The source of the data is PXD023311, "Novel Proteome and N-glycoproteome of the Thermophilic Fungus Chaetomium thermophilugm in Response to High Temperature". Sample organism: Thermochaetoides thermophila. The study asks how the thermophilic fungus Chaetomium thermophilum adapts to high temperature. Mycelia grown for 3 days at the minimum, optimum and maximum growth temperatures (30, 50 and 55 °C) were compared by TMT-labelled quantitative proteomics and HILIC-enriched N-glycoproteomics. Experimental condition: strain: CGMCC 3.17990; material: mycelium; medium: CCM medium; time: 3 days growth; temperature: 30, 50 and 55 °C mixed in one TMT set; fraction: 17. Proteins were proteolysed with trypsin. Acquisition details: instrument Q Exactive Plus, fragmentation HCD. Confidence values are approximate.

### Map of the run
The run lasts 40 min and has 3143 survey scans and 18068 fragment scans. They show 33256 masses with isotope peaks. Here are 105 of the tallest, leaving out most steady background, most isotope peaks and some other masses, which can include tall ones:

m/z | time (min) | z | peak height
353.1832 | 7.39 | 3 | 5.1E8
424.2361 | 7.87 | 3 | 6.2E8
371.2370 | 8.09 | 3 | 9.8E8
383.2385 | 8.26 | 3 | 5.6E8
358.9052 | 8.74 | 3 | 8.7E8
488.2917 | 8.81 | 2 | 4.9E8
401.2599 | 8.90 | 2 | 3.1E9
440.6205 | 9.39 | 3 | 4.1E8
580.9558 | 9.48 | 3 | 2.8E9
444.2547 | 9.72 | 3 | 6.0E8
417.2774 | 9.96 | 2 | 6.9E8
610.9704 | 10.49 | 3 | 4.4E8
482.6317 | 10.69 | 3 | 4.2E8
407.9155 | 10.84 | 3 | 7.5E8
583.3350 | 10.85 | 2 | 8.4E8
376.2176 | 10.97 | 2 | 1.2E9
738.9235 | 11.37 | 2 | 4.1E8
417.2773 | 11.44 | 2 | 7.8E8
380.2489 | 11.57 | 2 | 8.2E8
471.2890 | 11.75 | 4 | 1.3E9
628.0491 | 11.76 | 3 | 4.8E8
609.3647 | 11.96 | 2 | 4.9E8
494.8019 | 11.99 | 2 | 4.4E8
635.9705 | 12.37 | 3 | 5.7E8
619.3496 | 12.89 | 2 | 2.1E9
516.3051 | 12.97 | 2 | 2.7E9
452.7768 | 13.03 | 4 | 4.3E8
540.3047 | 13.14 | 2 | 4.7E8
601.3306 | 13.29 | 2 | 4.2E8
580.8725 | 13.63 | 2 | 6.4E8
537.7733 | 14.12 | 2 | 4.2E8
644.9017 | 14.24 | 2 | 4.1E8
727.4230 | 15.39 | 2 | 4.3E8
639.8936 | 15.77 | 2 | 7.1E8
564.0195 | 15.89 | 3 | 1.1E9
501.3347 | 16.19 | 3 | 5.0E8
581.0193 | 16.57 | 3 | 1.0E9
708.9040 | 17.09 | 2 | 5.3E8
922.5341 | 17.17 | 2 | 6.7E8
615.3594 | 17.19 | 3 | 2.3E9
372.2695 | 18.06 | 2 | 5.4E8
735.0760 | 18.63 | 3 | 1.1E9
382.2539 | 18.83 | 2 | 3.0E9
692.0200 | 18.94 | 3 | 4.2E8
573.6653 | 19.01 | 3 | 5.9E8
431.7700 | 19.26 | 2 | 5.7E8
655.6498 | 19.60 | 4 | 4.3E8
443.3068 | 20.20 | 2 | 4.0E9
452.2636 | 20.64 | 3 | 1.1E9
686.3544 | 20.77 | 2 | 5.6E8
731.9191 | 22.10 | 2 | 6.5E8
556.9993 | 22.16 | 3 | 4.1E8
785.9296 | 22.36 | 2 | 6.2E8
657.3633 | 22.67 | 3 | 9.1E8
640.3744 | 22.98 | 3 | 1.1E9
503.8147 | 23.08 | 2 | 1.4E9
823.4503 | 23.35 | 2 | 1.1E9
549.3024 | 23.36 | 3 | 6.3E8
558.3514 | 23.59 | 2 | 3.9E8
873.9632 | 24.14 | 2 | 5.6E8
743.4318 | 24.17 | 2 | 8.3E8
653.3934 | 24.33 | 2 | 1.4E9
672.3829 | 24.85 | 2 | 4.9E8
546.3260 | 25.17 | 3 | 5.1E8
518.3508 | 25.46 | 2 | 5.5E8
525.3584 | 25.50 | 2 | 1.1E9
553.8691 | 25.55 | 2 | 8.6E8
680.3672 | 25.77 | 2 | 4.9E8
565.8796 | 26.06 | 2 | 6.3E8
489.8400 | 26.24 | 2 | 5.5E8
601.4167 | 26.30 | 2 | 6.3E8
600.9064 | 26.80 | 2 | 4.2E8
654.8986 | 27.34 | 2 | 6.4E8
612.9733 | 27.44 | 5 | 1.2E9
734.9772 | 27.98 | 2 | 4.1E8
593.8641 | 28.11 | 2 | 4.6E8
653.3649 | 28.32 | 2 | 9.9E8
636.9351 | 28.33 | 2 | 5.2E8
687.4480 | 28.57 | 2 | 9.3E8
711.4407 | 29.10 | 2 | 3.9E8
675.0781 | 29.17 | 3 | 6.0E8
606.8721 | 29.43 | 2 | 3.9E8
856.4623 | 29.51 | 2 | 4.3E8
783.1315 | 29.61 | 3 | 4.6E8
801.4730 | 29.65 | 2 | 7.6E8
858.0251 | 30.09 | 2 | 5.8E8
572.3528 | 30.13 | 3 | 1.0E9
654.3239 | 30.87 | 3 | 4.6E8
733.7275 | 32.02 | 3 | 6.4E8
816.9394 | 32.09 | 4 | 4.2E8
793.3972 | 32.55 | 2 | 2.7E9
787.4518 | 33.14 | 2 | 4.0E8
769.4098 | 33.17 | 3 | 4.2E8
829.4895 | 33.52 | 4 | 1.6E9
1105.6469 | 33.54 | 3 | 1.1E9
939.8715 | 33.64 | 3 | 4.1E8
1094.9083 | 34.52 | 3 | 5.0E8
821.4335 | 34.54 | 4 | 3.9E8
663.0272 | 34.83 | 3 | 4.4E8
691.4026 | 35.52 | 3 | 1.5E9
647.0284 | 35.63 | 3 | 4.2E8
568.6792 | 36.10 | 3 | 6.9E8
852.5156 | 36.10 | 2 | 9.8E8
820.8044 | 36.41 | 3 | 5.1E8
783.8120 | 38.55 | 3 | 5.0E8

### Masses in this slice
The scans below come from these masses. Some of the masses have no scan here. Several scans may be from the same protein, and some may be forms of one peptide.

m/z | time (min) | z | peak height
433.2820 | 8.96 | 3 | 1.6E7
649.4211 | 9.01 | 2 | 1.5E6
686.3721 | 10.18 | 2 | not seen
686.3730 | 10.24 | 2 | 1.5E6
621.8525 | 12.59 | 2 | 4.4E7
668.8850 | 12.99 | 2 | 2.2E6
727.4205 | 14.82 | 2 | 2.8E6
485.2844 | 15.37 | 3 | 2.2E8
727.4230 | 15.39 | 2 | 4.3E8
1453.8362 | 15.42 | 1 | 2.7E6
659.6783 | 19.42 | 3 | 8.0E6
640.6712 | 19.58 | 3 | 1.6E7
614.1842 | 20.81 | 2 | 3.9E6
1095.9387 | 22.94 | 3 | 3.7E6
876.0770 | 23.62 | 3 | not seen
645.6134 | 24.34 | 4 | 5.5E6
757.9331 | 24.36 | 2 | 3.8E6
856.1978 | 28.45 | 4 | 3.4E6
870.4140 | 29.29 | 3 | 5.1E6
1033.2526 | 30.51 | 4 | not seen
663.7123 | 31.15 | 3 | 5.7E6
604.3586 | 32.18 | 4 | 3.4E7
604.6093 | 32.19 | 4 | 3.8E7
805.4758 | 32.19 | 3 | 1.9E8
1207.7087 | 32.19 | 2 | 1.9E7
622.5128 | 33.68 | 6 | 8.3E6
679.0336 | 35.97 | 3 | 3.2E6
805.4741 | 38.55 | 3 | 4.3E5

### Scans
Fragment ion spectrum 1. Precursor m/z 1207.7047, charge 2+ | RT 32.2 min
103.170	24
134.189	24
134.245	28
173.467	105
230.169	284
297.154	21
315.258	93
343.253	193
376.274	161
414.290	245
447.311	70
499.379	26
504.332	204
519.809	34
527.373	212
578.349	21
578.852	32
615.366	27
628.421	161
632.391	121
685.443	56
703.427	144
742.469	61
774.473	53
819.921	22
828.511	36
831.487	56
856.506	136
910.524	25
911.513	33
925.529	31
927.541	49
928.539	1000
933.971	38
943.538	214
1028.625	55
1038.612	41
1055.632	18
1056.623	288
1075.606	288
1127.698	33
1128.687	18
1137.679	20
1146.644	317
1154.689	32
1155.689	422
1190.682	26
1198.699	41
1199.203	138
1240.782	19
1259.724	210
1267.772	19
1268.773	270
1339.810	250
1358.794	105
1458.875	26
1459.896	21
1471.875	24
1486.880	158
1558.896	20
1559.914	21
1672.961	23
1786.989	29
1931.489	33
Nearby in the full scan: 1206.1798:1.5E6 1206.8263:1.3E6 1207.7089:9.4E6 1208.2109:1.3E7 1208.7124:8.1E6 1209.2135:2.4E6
Annotation:
y1 376.27
y2 447.31
y3 504.33
y4 632.39
y5 703.43
y7 831.49
y8 928.54
y9 1075.61
y10 1146.64
y11 1259.72
y12 1358.79
y13 1471.88
y15 1672.96
y17 1786.99
b1 343.25
b2 414.29
b3 527.37
b4 628.42
b5 685.44
b6 742.47
b7 856.51
b8 943.54
b9 1056.62
b10 1155.69
b11 1268.77
b12 1339.81
b13 1486.88
y4-NH3 615.37
y8-NH3 911.51
b8-H2O 925.53
b9-H2O 1038.61
b10-H2O 1137.68
a1 315.26
a3 499.38
a7 828.51
a9 1028.63
a10 1127.70
a11 1240.78
a13 1458.88
precursor-H2O²⁺ 1198.70
precursor-NH3²⁺ 1199.20
internal-PGAA 297.15
intact tag 230.17
Sequence: [+229.1629]-IALTGGNSLVIAFPGAAQGAK[+229.1629] (prob. 99%)
Source protein: Cytochrome b-c1 complex subunit 2, mitochondrial (CTHT_0007240, G0RYM7, Chaetomium thermophilum)

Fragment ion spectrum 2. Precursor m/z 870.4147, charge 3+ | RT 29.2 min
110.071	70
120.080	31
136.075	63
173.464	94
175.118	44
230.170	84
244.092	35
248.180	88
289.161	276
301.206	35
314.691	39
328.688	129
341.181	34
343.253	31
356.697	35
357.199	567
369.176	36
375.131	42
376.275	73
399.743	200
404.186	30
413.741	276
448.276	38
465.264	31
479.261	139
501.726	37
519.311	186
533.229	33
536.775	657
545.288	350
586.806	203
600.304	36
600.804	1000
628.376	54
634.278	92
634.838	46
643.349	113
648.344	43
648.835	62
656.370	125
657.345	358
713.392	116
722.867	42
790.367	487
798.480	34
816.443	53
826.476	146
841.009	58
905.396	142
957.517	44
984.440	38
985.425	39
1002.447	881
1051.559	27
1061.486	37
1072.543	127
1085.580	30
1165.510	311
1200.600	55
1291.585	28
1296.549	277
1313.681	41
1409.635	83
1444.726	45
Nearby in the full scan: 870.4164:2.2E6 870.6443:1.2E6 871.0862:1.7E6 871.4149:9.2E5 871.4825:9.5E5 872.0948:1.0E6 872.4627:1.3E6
Annotation:
y1 175.12
y2 289.16
y3 404.19
y4 533.23
y5 634.28
y7 790.37
y8 905.40
y9 1002.45
y9²⁺ 501.73
y10 1165.51
y11 1296.55
y12 1409.64
b1 301.21
b2 448.28
b3 519.31
b4 656.37
b4²⁺ 328.69
b5 713.39
b5²⁺ 357.20
b6 826.48
b6²⁺ 413.74
b7 957.52
b7²⁺ 479.26
b8 1072.54
b8²⁺ 536.78
b9 1200.60
b9²⁺ 600.80
b10 1313.68
b10²⁺ 657.35
b11 1444.73
b11²⁺ 722.87
y9-H2O 984.44
y9-NH3 985.43
b10-H2O²⁺ 648.34
b10-NH3²⁺ 648.84
a4 628.38
a6 798.48
internal-DQ 244.09
internal-PN[+0.9840]GV 369.18
internal-MDQ 375.13
immonium H 110.07
immonium F 120.08
immonium Y 136.08
intact tag 230.17
Sequence: [+229.1629]-AFAHGIMDQLMYPN[+0.9840]GVTEDNR (prob. 99%)
Source protein: N-acetyltransferase-like protein (CTHT_0055410, G0SC02, Chaetomium thermophilum)

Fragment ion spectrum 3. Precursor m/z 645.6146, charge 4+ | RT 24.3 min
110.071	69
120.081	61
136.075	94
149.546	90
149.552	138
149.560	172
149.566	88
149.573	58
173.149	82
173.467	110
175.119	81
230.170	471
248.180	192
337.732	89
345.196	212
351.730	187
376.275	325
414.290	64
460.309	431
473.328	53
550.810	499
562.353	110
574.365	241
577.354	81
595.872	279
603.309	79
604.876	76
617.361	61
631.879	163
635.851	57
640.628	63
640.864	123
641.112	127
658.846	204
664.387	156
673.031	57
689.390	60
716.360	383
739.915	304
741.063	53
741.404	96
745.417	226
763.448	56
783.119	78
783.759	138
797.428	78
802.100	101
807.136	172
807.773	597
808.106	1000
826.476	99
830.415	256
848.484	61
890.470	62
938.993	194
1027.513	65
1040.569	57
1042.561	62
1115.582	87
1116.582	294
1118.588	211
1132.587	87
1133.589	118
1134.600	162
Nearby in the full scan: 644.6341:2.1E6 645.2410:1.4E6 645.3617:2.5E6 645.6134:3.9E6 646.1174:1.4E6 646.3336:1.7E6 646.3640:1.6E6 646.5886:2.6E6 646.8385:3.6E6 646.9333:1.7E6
Annotation:
y1 376.28
y2 562.35
y3²⁺ 460.31
y5²⁺ 574.37
y6²⁺ 631.88
y7²⁺ 689.39
y8²⁺ 739.92
y9²⁺ 797.43
y10²⁺ 890.47
y11²⁺ 938.99
y12³⁺ 745.42
b1 345.20
b2²⁺ 351.73
b5²⁺ 550.81
b7²⁺ 658.85
b8²⁺ 716.36
b10²⁺ 830.42
b11³⁺ 673.03
precursor-H2O⁴⁺ 640.86
precursor-NH3⁴⁺ 641.11
intact tag 230.17
Sequence: [+229.1629]-DK[+229.1629]PWDTDDIDK[+229.1629]WK[+229.1629] at M+1 (prob. 99%)
Source protein: KRR1 small subunit processome component (CTHT_0039040, G0S3V7, Chaetomium thermophilum)

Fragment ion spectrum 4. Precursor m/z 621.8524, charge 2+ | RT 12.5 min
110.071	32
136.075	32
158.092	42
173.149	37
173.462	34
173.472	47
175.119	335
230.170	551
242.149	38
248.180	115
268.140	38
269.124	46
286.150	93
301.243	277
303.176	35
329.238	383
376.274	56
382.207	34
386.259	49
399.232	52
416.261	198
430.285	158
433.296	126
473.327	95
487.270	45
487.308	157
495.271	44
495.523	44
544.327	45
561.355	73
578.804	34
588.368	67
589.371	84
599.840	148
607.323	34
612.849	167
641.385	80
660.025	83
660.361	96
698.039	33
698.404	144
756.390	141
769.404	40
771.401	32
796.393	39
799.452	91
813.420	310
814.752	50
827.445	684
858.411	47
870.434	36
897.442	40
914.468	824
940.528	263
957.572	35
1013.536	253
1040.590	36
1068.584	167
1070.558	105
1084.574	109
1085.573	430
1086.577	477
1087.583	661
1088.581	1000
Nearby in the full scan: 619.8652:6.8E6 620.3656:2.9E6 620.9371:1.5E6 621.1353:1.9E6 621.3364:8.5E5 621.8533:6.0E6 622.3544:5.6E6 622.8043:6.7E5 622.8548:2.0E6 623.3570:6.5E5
Annotation:
y1 175.12
y2 303.18
y3 416.26
y8 813.42
y9 914.47
b1 329.24
b2 430.29
b3 487.31
b5 641.39
b6 698.40
b7 827.45
b8 940.53
b9 1068.58
y1-NH3 158.09
y2-NH3 286.15
y3-NH3 399.23
y8-NH3 796.39
y9-NH3 897.44
a1 301.24
a7 799.45
a9 1040.59
precursor-H2O²⁺ 612.85
internal-LQ 242.15
internal-GPGG 269.12
intact tag 230.17
Sequence: [+229.1629]-VTGPGGELQR (prob. 99%)
Source protein: L-asparaginase-like protein (CTHT_0041660, G0SAB3, Chaetomium thermophilum)

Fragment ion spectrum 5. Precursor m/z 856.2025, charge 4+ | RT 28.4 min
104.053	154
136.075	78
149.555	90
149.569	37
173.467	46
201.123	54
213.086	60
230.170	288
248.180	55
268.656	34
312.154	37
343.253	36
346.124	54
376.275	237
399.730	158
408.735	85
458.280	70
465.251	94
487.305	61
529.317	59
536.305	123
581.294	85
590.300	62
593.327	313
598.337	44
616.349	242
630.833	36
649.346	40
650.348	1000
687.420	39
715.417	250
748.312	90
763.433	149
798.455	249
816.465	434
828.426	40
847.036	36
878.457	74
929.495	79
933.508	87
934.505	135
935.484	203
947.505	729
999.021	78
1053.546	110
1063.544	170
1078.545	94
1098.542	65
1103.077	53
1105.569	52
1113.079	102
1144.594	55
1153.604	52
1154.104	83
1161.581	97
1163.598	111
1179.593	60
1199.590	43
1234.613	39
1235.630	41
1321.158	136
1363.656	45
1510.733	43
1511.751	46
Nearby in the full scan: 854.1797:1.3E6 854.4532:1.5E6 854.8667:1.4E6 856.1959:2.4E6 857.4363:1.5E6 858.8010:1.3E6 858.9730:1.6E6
Annotation: no assignments
Sequence: unknown

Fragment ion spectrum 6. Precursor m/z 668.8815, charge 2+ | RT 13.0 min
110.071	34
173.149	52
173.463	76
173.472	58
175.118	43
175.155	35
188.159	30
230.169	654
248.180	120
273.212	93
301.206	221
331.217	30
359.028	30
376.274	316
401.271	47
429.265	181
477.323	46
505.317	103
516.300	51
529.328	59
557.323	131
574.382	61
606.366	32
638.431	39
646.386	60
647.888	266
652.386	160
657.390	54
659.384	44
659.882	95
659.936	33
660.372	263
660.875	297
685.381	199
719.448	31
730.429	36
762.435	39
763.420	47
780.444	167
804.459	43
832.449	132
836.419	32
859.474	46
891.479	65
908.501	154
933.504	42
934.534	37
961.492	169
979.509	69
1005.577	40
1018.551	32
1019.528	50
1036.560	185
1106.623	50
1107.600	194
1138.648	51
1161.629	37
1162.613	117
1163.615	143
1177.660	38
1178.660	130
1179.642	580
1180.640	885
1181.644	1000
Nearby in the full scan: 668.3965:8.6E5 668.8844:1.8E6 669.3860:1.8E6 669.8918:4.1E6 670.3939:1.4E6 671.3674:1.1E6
Annotation:
y1 376.27
y2 505.32
y3 652.39
y4 780.44
y5 908.50
y6 1036.56
b1 301.21
b2 429.27
b3 557.32
b4 685.38
b5 832.45
b6 961.49
y4-H2O 762.44
y4-NH3 763.42
y5-NH3 891.48
y6-H2O 1018.55
y6-NH3 1019.53
a1 273.21
a2 401.27
a3 529.33
a4 657.39
a5 804.46
precursor-H2O²⁺ 659.88
precursor-NH3²⁺ 660.37
intact tag 230.17
precursor-NH3²⁺ iso1 660.88
Sequence: [+229.1629]-AQQQFEK[+229.1629] (prob. 99%)
Source protein: Structural maintenance of chromosomes protein (CTHT_0066330, G0SGH3, Chaetomium thermophilum)

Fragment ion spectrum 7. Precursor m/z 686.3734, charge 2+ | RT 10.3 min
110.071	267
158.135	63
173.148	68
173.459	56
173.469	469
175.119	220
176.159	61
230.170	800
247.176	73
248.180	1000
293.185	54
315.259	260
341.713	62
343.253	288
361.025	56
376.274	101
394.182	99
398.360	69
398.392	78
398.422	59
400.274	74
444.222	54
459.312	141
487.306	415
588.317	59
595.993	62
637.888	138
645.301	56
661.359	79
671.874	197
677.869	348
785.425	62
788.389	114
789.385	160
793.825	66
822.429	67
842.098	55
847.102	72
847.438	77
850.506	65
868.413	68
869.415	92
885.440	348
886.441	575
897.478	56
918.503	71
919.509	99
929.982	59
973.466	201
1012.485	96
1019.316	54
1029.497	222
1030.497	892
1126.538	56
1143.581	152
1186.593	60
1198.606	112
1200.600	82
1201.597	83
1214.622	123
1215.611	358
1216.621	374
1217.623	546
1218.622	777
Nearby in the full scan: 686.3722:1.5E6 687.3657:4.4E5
Annotation:
y1 175.12
y8 788.39
y9 885.44
y11 1029.50
b1 343.25
b2 400.27
b3 487.31
y9-NH3 868.41
a1 315.26
a3 459.31
intact tag 230.17
Sequence: [+229.1629]-IGSPPPASSSSR (prob. 90%)
Source protein: WW domain-containing protein (CTHT_0053840, G0SBJ9, Chaetomium thermophilum)

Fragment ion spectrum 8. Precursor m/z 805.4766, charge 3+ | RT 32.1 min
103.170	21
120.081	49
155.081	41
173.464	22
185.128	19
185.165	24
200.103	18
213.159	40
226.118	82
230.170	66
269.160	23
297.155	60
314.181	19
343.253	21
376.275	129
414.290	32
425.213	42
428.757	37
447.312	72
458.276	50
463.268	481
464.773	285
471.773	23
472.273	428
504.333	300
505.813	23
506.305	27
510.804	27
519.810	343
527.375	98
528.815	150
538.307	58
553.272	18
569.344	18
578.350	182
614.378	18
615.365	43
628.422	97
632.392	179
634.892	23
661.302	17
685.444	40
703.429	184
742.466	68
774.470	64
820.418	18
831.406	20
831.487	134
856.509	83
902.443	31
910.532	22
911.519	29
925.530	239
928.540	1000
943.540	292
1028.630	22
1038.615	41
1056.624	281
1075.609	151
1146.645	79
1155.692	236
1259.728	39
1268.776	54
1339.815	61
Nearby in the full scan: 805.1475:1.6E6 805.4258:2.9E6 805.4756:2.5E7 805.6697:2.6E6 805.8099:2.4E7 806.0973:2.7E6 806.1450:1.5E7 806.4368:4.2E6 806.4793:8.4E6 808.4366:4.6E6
The same neutral mass as scan 1, at another charge and at about the same time. The peaks in common include that scan's y3, y4, y5, y7, y8, y9, y10 and y11.
Annotation:
y1 376.28
y2 447.31
y3 504.33
y4 632.39
y5 703.43
y6 774.47
y7 831.49
y8 928.54
y8²⁺ 464.77
y9 1075.61
y9²⁺ 538.31
y10 1146.65
y11 1259.73
b1 343.25
b2 414.29
b3 527.38
b4 628.42
b5 685.44
b6 742.47
b7 856.51
b8 943.54
b9 1056.62
b10 1155.69
b11 1268.78
b12 1339.82
y4-H2O 614.38
y4-NH3 615.37
y8-NH3 911.52
b8-H2O 925.53
b9-H2O 1038.62
a9 1028.63
internal-PG 155.08
internal-AL 185.13
internal-LV-CO 185.17
internal-AQ 200.10
internal-LV 213.16
internal-PGA 226.12
internal-PGAA 297.16
internal-PGAAQ 425.21
immonium F 120.08
intact tag 230.17
Sequence: [+229.1629]-IALTGGNSLVIAFPGAAQGAK[+229.1629] (prob. 99%)
Source protein: Cytochrome b-c1 complex subunit 2, mitochondrial (CTHT_0007240, G0RYM7, Chaetomium thermophilum)

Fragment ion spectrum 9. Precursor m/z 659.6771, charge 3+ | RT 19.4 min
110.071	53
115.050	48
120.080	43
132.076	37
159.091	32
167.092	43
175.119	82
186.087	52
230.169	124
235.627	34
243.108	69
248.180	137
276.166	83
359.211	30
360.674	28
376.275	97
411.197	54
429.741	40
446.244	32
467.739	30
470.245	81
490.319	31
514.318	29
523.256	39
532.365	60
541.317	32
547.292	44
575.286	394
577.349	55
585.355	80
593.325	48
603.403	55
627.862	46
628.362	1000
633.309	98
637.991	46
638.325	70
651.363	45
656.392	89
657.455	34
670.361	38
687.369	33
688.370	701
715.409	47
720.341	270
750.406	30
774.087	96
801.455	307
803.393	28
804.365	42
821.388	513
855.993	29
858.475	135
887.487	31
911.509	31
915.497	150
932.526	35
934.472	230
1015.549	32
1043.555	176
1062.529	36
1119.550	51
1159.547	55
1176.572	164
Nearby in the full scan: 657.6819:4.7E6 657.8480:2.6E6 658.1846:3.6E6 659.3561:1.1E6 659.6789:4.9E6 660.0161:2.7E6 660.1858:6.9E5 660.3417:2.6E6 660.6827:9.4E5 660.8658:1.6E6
Annotation:
y1 175.12
y2 276.17
y3 470.25
y3²⁺ 235.63
y4 633.31
y5 720.34
y5²⁺ 360.67
y6 821.39
y6²⁺ 411.20
y7 934.47
y7²⁺ 467.74
y8 1062.53
y9 1119.55
y10 1176.57
b1 359.21
b2 446.24
b3 575.29
b4 688.37
b5 801.46
b6 858.48
b7 915.50
b8 1043.56
y6-NH3 804.37
y8-NH3²⁺ 523.26
y10-NH3 1159.55
b4-H2O 670.36
a3 547.29
internal-GG 115.05
internal-GQ 186.09
internal-GGQ 243.11
immonium H 110.07
intact tag 230.17
Sequence: [+229.1629]-ESELLGGQLTSYH[+57.0215]TR (prob. 90%)
Source protein: Cytochrome b-c1 complex subunit 2, mitochondrial (CTHT_0007240, G0RYM7, Chaetomium thermophilum)

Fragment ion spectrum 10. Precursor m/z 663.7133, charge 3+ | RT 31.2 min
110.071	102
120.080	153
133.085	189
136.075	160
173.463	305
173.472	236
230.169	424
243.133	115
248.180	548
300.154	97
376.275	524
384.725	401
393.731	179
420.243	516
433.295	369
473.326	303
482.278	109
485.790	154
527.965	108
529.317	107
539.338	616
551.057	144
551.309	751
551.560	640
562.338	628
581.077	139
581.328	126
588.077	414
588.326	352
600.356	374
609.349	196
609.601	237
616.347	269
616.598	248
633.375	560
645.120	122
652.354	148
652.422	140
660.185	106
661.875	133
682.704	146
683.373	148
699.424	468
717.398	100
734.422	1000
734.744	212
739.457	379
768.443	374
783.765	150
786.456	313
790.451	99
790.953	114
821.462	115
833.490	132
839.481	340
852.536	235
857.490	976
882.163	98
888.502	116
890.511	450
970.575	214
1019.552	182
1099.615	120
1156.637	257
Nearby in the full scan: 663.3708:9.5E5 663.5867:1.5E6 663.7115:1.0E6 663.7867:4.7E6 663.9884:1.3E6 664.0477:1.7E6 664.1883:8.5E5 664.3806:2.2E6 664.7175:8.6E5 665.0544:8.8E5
Annotation:
y1 376.28
y2 562.34
y3 633.38
y4 734.42
y5 833.49
y6 890.51
y7 1019.55
b3 529.32
b4 600.36
b5 699.42
b6 786.46
b7 857.49
b8 970.58
b9 1099.62
b10 1156.64
y3-NH3 616.35
y4-NH3 717.40
b6-H2O 768.44
b7-H2O 839.48
internal-LE 243.13
internal-EAV 300.15
intact tag 230.17
Sequence: [+229.1629]-VAEAVSALEGVTAE[+57.0215]K[+229.1629] (prob. 90%)
Source protein: Cytochrome b-c1 complex subunit 2, mitochondrial (CTHT_0007240, G0RYM7, Chaetomium thermophilum)

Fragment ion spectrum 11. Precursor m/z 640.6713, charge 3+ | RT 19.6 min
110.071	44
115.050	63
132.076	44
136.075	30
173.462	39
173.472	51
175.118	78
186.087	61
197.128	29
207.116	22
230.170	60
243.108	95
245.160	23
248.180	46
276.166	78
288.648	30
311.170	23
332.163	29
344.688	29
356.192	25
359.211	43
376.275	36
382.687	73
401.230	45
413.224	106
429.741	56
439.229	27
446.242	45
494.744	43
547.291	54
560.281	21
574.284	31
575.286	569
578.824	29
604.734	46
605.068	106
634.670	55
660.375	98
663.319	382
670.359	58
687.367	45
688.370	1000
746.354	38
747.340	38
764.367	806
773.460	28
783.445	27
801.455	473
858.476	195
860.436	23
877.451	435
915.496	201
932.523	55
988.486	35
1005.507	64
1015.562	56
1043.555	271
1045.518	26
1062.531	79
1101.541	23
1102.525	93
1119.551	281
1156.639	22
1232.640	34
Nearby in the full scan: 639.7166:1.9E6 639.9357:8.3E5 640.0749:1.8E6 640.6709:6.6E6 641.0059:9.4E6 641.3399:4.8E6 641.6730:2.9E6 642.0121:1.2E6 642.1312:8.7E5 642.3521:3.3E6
Relative to scan 9, this peptide measures about 57.02 Da lighter. The peaks in common include scan 9's b3, b4, b5, b6, b7, b8, y1 and y2. Shifted by that mass, divided by the ion's charge: that scan's y3 to 413.22, y3²⁺ to 207.12, y5 to 663.32, y5²⁺ to 332.16, y6 to 764.37.
Annotation:
y1 175.12
y2 276.17
y3 413.22
y3²⁺ 207.12
y4²⁺ 288.65
y5 663.32
y5²⁺ 332.16
y6 764.37
y6²⁺ 382.69
y7 877.45
y7²⁺ 439.23
y8 1005.51
y9 1062.53
y10 1119.55
y10²⁺ 560.28
y11 1232.64
b1 359.21
b2 446.24
b3 575.29
b4 688.37
b5 801.46
b6 858.48
b7 915.50
b8 1043.56
b9 1156.64
y6-H2O 746.35
y6-NH3 747.34
y8-NH3 988.49
y8-NH3²⁺ 494.74
y10-H2O 1101.54
y10-NH3 1102.53
b4-H2O 670.36
b5-H2O 783.45
a3 547.29
a4 660.38
a5 773.46
a8 1015.56
precursor-H2O³⁺ 634.67
internal-GG 115.05
internal-GQ 186.09
internal-GGQ 243.11
internal-LGGQ 356.19
immonium H 110.07
immonium Y 136.08
intact tag 230.17
Sequence: [+229.1629]-ESELLGGQLTSYHTR (prob. 99%)
Source protein: Cytochrome b-c1 complex subunit 2, mitochondrial (CTHT_0007240, G0RYM7, Chaetomium thermophilum)

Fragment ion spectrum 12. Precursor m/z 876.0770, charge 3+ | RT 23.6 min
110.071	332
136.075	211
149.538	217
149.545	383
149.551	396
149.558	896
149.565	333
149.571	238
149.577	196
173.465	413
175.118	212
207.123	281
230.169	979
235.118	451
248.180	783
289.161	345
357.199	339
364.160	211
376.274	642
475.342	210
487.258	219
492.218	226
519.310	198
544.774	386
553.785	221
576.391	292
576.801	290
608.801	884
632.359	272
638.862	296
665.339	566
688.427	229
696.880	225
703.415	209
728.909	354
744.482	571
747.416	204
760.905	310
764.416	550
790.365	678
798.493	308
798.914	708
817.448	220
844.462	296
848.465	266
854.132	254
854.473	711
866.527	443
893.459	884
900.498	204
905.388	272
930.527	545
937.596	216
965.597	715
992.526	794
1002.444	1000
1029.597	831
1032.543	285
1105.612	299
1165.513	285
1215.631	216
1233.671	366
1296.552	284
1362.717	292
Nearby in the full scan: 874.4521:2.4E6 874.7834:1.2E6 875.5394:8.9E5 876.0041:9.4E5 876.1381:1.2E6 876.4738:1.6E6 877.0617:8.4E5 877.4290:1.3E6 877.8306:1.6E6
Annotation:
y1 175.12
y2 289.16
y7 790.37
y8 905.39
y9 1002.44
y10 1165.51
y11 1296.55
b3 519.31
b5²⁺ 357.20
b7²⁺ 487.26
b8²⁺ 544.77
b9²⁺ 608.80
b10²⁺ 665.34
immonium H 110.07
immonium Y 136.08
intact tag 230.17
Sequence: [+229.1629]-AFAHGIM[+15.9949]DQLMYPN[+0.9840]GVTEDNR at M+1 (prob. 55%)
Source protein: N-acetyltransferase-like protein (CTHT_0055410, G0SC02, Chaetomium thermophilum), if the peptide is right

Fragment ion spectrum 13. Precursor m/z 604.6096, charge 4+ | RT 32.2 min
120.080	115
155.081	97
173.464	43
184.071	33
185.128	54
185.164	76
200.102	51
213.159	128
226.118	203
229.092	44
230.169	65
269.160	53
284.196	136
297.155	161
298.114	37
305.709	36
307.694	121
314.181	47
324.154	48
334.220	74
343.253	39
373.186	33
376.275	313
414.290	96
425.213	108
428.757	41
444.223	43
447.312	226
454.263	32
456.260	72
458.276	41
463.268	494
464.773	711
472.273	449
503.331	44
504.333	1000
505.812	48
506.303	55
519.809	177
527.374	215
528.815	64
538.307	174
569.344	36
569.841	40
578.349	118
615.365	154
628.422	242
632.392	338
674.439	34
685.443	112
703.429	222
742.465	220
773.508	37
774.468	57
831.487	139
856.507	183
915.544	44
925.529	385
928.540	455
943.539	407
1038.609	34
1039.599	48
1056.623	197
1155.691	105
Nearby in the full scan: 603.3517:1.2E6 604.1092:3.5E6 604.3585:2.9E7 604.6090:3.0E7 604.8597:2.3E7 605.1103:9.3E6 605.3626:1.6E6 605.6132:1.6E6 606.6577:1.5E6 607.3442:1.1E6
Annotation:
y1 376.28
y2 447.31
y3 504.33
y4 632.39
y5 703.43
y6 774.47
y7 831.49
y8 928.54
y8²⁺ 464.77
y9²⁺ 538.31
b1 343.25
b2 414.29
b3 527.37
b4 628.42
b5 685.44
b6 742.47
b7 856.51
b8 943.54
b9 1056.62
b10 1155.69
y4-NH3 615.37
y8-NH3²⁺ 456.26
b8-H2O 925.53
b9-H2O 1038.61
b9-NH3 1039.60
a8 915.54
internal-PG 155.08
internal-AL 185.13
internal-LV-CO 185.16
internal-AQ 200.10
internal-LV 213.16
internal-PGA 226.12
internal-GGN 229.09
internal-VIA 284.20
internal-PGAA 297.16
internal-AFPG 373.19
internal-PGAAQ 425.21
immonium F 120.08
intact tag 230.17
Sequence: [+229.1629]-IALTGGNSLVIAFPGAAQGAK[+229.1629] at M+1 (prob. 99%)
Source protein: Cytochrome b-c1 complex subunit 2, mitochondrial (CTHT_0007240, G0RYM7, Chaetomium thermophilum)

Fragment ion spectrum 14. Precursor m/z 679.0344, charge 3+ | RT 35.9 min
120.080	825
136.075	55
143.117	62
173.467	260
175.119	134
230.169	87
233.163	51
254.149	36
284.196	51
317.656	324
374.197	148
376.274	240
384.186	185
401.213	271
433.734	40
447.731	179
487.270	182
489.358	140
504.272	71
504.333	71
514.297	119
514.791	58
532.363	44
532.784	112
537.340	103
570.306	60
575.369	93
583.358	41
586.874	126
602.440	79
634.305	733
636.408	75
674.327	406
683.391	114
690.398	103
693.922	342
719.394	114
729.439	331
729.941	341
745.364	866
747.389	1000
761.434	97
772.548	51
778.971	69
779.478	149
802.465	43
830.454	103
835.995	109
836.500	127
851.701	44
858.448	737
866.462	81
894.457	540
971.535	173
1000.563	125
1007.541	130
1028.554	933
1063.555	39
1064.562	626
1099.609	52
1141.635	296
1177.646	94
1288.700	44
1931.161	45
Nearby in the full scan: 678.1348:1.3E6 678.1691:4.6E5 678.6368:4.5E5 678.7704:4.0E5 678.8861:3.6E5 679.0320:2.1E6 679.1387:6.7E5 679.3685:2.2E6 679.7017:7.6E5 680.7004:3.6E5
Annotation:
y1 175.12
y3 401.21
y4 514.30
y5 674.33
y6 745.36
y7 858.45
y8 971.54
y9 1028.55
y10 1141.64
y11 1288.70
b3 487.27
b4 634.31
b5 747.39
b6 894.46
b7 1007.54
b8 1064.56
b9 1177.65
y3-NH3 384.19
b4-CH4SO 570.31
b5-CH4SO 683.39
b6-CH4SO 830.45
b8-CH4SO 1000.56
a5 719.39
a6 866.46
internal-LGI 284.20
immonium F 120.08
intact tag 230.17
Sequence: [+229.1629]-GEAM[+15.9949]LFLGILAC[+57.0215]LPER (prob. 99%)
Source protein: N-acetyltransferase-like protein (CTHT_0055410, G0SC02, Chaetomium thermophilum)

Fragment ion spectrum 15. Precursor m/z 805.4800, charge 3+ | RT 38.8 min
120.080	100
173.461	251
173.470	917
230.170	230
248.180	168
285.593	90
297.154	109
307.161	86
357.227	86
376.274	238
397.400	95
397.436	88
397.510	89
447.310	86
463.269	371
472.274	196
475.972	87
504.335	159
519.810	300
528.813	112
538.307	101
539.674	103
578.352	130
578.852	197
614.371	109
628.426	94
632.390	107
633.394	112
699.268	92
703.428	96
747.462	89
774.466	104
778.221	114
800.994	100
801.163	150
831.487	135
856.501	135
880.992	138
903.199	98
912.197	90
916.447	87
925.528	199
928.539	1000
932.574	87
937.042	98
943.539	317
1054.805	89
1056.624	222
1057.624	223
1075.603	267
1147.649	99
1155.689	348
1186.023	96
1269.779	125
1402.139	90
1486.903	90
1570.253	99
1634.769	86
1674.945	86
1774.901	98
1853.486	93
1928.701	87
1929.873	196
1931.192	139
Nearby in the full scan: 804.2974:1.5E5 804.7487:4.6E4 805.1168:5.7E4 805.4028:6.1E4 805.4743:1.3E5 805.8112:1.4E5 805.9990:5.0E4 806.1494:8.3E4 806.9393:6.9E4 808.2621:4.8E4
Same precursor as scan 8, but 7 min later. Shared peaks include that scan's y3, y4, y5, y6, y7, y8, y9 and y9²⁺.
Annotation:
y1 376.27
y2 447.31
y3 504.34
y4 632.39
y5 703.43
y6 774.47
y7 831.49
y8 928.54
y9 1075.60
y9²⁺ 538.31
b4 628.43
b7 856.50
b8 943.54
b9 1056.62
b10 1155.69
b8-H2O 925.53
internal-PGAA 297.15
immonium F 120.08
intact tag 230.17
b9 iso1 1057.62
Sequence: [+229.1629]-IALTGGNSLVIAFPGAAQGAK[+229.1629] (prob. 90%)
Source protein: Cytochrome b-c1 complex subunit 2, mitochondrial (CTHT_0007240, G0RYM7, Chaetomium thermophilum)

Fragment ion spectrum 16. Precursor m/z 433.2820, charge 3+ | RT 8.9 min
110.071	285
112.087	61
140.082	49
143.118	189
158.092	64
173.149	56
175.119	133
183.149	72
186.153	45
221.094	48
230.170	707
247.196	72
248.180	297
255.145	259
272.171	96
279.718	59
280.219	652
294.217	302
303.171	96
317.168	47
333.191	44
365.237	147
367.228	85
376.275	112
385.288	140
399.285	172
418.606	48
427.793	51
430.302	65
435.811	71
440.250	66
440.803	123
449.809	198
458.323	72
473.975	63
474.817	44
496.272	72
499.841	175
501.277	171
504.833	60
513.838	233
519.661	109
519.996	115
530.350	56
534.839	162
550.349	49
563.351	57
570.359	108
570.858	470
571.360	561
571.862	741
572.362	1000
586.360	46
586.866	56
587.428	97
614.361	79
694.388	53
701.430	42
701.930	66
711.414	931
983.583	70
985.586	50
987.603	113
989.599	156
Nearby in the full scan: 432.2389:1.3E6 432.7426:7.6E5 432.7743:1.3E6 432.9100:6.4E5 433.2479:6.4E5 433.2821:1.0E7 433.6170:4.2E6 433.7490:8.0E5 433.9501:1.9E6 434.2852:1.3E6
Annotation:
y1 175.12
y2 272.17
y4 501.28
y5 614.36
y6 711.41
b1 587.43
b1²⁺ 294.22
b3²⁺ 399.29
b4²⁺ 449.81
b5²⁺ 513.84
y1-NH3 158.09
y2-NH3 255.15
y6-NH3 694.39
b4-H2O²⁺ 440.80
b5-H2O²⁺ 504.83
internal-PITQ 440.25
immonium R-NH3 112.09
intact tag 230.17
Sequence: [+229.1629]-K[+229.1629]PITQPR (prob. 99%)
Source protein: L-asparaginase-like protein (CTHT_0041660, G0SAB3, Chaetomium thermophilum)

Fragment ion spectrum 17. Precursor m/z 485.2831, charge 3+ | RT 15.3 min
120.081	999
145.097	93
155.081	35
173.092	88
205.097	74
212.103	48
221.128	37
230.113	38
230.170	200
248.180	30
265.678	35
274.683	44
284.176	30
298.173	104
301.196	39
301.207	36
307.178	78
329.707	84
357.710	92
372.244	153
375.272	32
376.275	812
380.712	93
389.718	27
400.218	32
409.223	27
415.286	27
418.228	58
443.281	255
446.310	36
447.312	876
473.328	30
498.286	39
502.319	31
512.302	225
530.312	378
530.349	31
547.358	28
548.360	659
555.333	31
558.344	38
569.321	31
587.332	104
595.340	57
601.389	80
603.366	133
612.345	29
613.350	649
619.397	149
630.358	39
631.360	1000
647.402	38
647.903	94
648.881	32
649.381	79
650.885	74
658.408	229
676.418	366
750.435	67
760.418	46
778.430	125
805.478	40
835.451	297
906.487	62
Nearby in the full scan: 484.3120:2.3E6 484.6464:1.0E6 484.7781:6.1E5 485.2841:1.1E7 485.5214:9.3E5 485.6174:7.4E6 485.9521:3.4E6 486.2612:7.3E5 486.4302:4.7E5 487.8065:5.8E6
Annotation:
y1 376.28
y2 447.31
y3 548.36
y3²⁺ 274.68
y4 619.40
y5 676.42
b1 301.21
b2 372.24
b3 443.28
b4 530.31
b5 631.36
b6 778.43
b7 835.45
b8 906.49
y3-H2O 530.35
y3-H2O²⁺ 265.68
y4-H2O 601.39
y4-H2O²⁺ 301.20
y5-H2O 658.41
y5-H2O²⁺ 329.71
y6-H2O 805.48
b4-H2O 512.30
b5-H2O 613.35
b6-H2O 760.42
a3 415.29
a4 502.32
a5 603.37
a6 750.44
internal-AT-CO 145.10
internal-AT-H2O 155.08
internal-AT 173.09
internal-FG 205.10
internal-AAS-H2O 212.10
internal-AAS 230.11
immonium F 120.08
intact tag 230.17
Sequence: [+229.1629]-AAASTFGATAK[+229.1629] (prob. 99%)
Source protein: Cytochrome b-c1 complex subunit 2, mitochondrial (CTHT_0007240, G0RYM7, Chaetomium thermophilum)

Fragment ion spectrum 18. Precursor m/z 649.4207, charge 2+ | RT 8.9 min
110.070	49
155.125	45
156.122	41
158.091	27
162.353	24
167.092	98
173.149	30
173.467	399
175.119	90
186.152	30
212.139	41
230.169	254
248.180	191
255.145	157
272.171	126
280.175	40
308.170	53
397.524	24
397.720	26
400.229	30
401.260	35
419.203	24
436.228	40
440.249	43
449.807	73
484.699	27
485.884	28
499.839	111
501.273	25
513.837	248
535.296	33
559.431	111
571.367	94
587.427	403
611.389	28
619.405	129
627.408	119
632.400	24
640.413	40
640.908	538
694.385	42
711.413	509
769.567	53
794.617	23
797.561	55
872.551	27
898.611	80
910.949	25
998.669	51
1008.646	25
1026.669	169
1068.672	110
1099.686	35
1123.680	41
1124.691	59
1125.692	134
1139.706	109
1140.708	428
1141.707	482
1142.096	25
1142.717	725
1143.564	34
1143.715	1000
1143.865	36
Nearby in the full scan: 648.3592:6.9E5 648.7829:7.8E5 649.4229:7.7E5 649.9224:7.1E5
Same neutral mass as scan 16, at another charge and at about the same time. Recurring here: that scan's b1, b4²⁺, b5²⁺, y1, y2, y4 and y6.
Annotation:
y1 175.12
y2 272.17
y3 400.23
y4 501.27
y6 711.41
b1 587.43
b3 797.56
b4 898.61
b4²⁺ 449.81
b5 1026.67
b5²⁺ 513.84
y1-NH3 158.09
y2-NH3 255.15
y6-NH3 694.39
a1 559.43
a3 769.57
a5 998.67
precursor-H2O²⁺ 640.41
precursor-NH3²⁺ 640.91
internal-PITQ 440.25
intact tag 230.17
Sequence: [+229.1629]-K[+229.1629]PITQPR (prob. 98%)
Source protein: L-asparaginase-like protein (CTHT_0041660, G0SAB3, Chaetomium thermophilum)

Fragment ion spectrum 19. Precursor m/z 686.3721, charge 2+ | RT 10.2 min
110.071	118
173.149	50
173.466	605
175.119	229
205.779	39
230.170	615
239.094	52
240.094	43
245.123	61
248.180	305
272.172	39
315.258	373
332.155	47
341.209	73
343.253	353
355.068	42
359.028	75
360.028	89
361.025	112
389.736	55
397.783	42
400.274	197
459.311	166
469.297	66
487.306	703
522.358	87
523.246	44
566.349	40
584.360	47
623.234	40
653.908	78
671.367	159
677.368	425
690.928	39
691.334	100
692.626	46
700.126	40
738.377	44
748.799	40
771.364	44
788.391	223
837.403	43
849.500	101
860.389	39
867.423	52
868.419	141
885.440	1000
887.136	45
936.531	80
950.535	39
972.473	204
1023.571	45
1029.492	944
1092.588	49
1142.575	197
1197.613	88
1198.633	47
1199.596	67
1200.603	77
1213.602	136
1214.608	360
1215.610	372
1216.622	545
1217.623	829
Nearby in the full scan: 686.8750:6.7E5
The same precursor as scan 7 and at about the same time. Shared peaks include that scan's b1, b2, b3, y1, y8, y9 and y11.
Annotation:
y1 175.12
y5 523.25
y7 691.33
y8 788.39
y9 885.44
y10 972.47
y11 1029.49
b1 343.25
b2 400.27
b3 487.31
b4 584.36
b7 849.50
b8 936.53
b9 1023.57
y2-NH3 245.12
y3-NH3 332.16
y8-NH3 771.36
y9-H2O 867.42
y9-NH3 868.42
b3-H2O 469.30
b4-H2O 566.35
b10-H2O 1092.59
a1 315.26
a3 459.31
precursor-H2O²⁺ 677.37
intact tag 230.17
Sequence: [+229.1629]-IGSPPPASSSSR (prob. 99%)
Source protein: WW domain-containing protein (CTHT_0053840, G0SBJ9, Chaetomium thermophilum)

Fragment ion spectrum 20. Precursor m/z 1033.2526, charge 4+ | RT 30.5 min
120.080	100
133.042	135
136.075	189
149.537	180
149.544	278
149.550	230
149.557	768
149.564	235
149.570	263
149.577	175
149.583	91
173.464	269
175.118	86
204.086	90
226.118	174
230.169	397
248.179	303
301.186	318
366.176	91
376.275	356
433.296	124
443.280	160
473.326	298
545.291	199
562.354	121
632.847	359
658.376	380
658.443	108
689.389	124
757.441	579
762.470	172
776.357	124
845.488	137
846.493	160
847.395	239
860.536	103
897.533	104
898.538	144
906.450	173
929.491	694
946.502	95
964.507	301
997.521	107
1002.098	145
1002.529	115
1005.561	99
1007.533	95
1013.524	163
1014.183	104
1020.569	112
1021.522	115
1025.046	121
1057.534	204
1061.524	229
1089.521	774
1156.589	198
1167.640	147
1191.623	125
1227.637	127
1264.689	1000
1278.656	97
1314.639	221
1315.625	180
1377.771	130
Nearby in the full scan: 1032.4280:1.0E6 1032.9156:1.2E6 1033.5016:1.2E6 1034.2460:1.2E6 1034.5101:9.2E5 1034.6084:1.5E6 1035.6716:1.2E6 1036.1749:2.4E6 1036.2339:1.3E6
Annotation: no assignments
Sequence: not identified

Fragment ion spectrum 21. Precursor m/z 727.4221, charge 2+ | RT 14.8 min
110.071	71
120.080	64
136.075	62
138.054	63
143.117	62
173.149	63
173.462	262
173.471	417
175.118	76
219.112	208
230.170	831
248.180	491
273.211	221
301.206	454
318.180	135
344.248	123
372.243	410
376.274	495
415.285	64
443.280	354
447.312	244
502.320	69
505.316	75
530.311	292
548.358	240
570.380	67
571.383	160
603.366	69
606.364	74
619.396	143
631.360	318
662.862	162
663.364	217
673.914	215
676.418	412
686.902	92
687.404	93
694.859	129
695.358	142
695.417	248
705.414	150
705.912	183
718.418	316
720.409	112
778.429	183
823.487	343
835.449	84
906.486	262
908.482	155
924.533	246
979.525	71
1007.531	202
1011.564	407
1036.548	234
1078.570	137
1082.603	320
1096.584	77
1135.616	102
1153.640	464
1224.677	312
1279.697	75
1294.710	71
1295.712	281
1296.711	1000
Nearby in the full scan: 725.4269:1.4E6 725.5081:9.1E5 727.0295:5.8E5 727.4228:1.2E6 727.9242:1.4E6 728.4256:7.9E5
The same neutral mass as scan 17, in a different charge state and at about the same time. The peaks in common include scan 17's b6, b7, b8, y1, y2, y3, y4 and y5.
Annotation:
y1 376.27
y2 447.31
y3 548.36
y4 619.40
y5 676.42
y6 823.49
y7 924.53
y8 1011.56
y9 1082.60
y10 1153.64
b1 301.21
b2 372.24
b3 443.28
b4 530.31
b5 631.36
b6 778.43
b7 835.45
b8 906.49
b9 1007.53
b10 1078.57
a1 273.21
a2 344.25
a3 415.29
a4 502.32
a5 603.37
precursor-H2O²⁺ 718.42
immonium F 120.08
intact tag 230.17
Sequence: [+229.1629]-AAASTFGATAK[+229.1629] (prob. 99%)
Source protein: Cytochrome b-c1 complex subunit 2, mitochondrial (CTHT_0007240, G0RYM7, Chaetomium thermophilum)

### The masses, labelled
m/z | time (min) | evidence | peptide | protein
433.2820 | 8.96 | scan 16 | [+229.1629]-K[+229.1629]PITQPR | L-asparaginase-like protein (G0SAB3)
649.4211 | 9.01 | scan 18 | [+229.1629]-K[+229.1629]PITQPR | L-asparaginase-like protein (G0SAB3)
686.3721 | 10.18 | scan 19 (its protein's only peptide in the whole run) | [+229.1629]-IGSPPPASSSSR | WW domain-containing protein (G0SBJ9) (rests on one peptide)
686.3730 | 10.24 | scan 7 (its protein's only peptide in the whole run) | [+229.1629]-IGSPPPASSSSR | WW domain-containing protein (G0SBJ9) (rests on one peptide)
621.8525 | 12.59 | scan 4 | [+229.1629]-VTGPGGELQR | L-asparaginase-like protein (G0SAB3)
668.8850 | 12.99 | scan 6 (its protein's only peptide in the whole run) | [+229.1629]-AQQQFEK[+229.1629] | Structural maintenance of chromosomes protein (G0SGH3) (rests on one peptide)
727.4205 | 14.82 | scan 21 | [+229.1629]-AAASTFGATAK[+229.1629] | Cytochrome b-c1 complex subunit 2, mitochondrial (G0RYM7)
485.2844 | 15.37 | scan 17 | [+229.1629]-AAASTFGATAK[+229.1629] | Cytochrome b-c1 complex subunit 2, mitochondrial (G0RYM7)
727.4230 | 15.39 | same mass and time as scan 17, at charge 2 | [+229.1629]-AAASTFGATAK[+229.1629] | Cytochrome b-c1 complex subunit 2, mitochondrial (G0RYM7)
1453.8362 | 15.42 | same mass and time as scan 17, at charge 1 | [+229.1629]-AAASTFGATAK[+229.1629] | Cytochrome b-c1 complex subunit 2, mitochondrial (G0RYM7)
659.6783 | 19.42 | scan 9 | [+229.1629]-ESELLGGQLTSYH[+57.0215]TR | Cytochrome b-c1 complex subunit 2, mitochondrial (G0RYM7)
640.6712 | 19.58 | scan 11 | [+229.1629]-ESELLGGQLTSYHTR | Cytochrome b-c1 complex subunit 2, mitochondrial (G0RYM7)
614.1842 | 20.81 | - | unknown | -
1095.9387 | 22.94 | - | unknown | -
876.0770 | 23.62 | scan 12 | [+229.1629]-AFAHGIM[+15.9949]DQLMYPN[+0.9840]GVTEDNR at M+1 (uncertain) | N-acetyltransferase-like protein (G0SC02), if the peptide is right
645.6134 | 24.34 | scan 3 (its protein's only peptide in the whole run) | [+229.1629]-DK[+229.1629]PWDTDDIDK[+229.1629]WK[+229.1629] at M+1 | KRR1 small subunit processome component (G0S3V7) (rests on one peptide)
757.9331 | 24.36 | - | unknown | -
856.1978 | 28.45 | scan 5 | unknown | -
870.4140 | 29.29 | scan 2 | [+229.1629]-AFAHGIMDQLMYPN[+0.9840]GVTEDNR | N-acetyltransferase-like protein (G0SC02)
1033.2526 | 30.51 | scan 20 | unknown | -
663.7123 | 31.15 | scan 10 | [+229.1629]-VAEAVSALEGVTAE[+57.0215]K[+229.1629] | Cytochrome b-c1 complex subunit 2, mitochondrial (G0RYM7)
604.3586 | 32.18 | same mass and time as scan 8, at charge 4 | [+229.1629]-IALTGGNSLVIAFPGAAQGAK[+229.1629] | Cytochrome b-c1 complex subunit 2, mitochondrial (G0RYM7)
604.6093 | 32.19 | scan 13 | [+229.1629]-IALTGGNSLVIAFPGAAQGAK[+229.1629] at M+1 | Cytochrome b-c1 complex subunit 2, mitochondrial (G0RYM7)
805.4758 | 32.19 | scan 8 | [+229.1629]-IALTGGNSLVIAFPGAAQGAK[+229.1629] | Cytochrome b-c1 complex subunit 2, mitochondrial (G0RYM7)
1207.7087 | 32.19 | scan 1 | [+229.1629]-IALTGGNSLVIAFPGAAQGAK[+229.1629] | Cytochrome b-c1 complex subunit 2, mitochondrial (G0RYM7)
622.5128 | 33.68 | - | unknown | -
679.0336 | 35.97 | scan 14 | [+229.1629]-GEAM[+15.9949]LFLGILAC[+57.0215]LPER | N-acetyltransferase-like protein (G0SC02)
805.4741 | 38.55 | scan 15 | [+229.1629]-IALTGGNSLVIAFPGAAQGAK[+229.1629] | Cytochrome b-c1 complex subunit 2, mitochondrial (G0RYM7)

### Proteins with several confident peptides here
- Scans 1, 8, 9, 10, 11, 13, 15, 17 and 21: 4 peptides of Cytochrome b-c1 complex subunit 2, mitochondrial (CTHT_0007240, G0RYM7, Chaetomium thermophilum). These scans cover residues 101-115, 263-283, 312-322 and 407-421 of its 553 residues.
- Scans 2 and 14: 2 peptides of N-acetyltransferase-like protein (CTHT_0055410, G0SC02, Chaetomium thermophilum). These scans cover residues 27-47 and 143-158 of its 253 residues. Scan 12 may belong here too.
- Scans 4, 16 and 18: 2 peptides of L-asparaginase-like protein (CTHT_0041660, G0SAB3, Chaetomium thermophilum). These scans cover residues 12-18 and 378-387 of its 477 residues.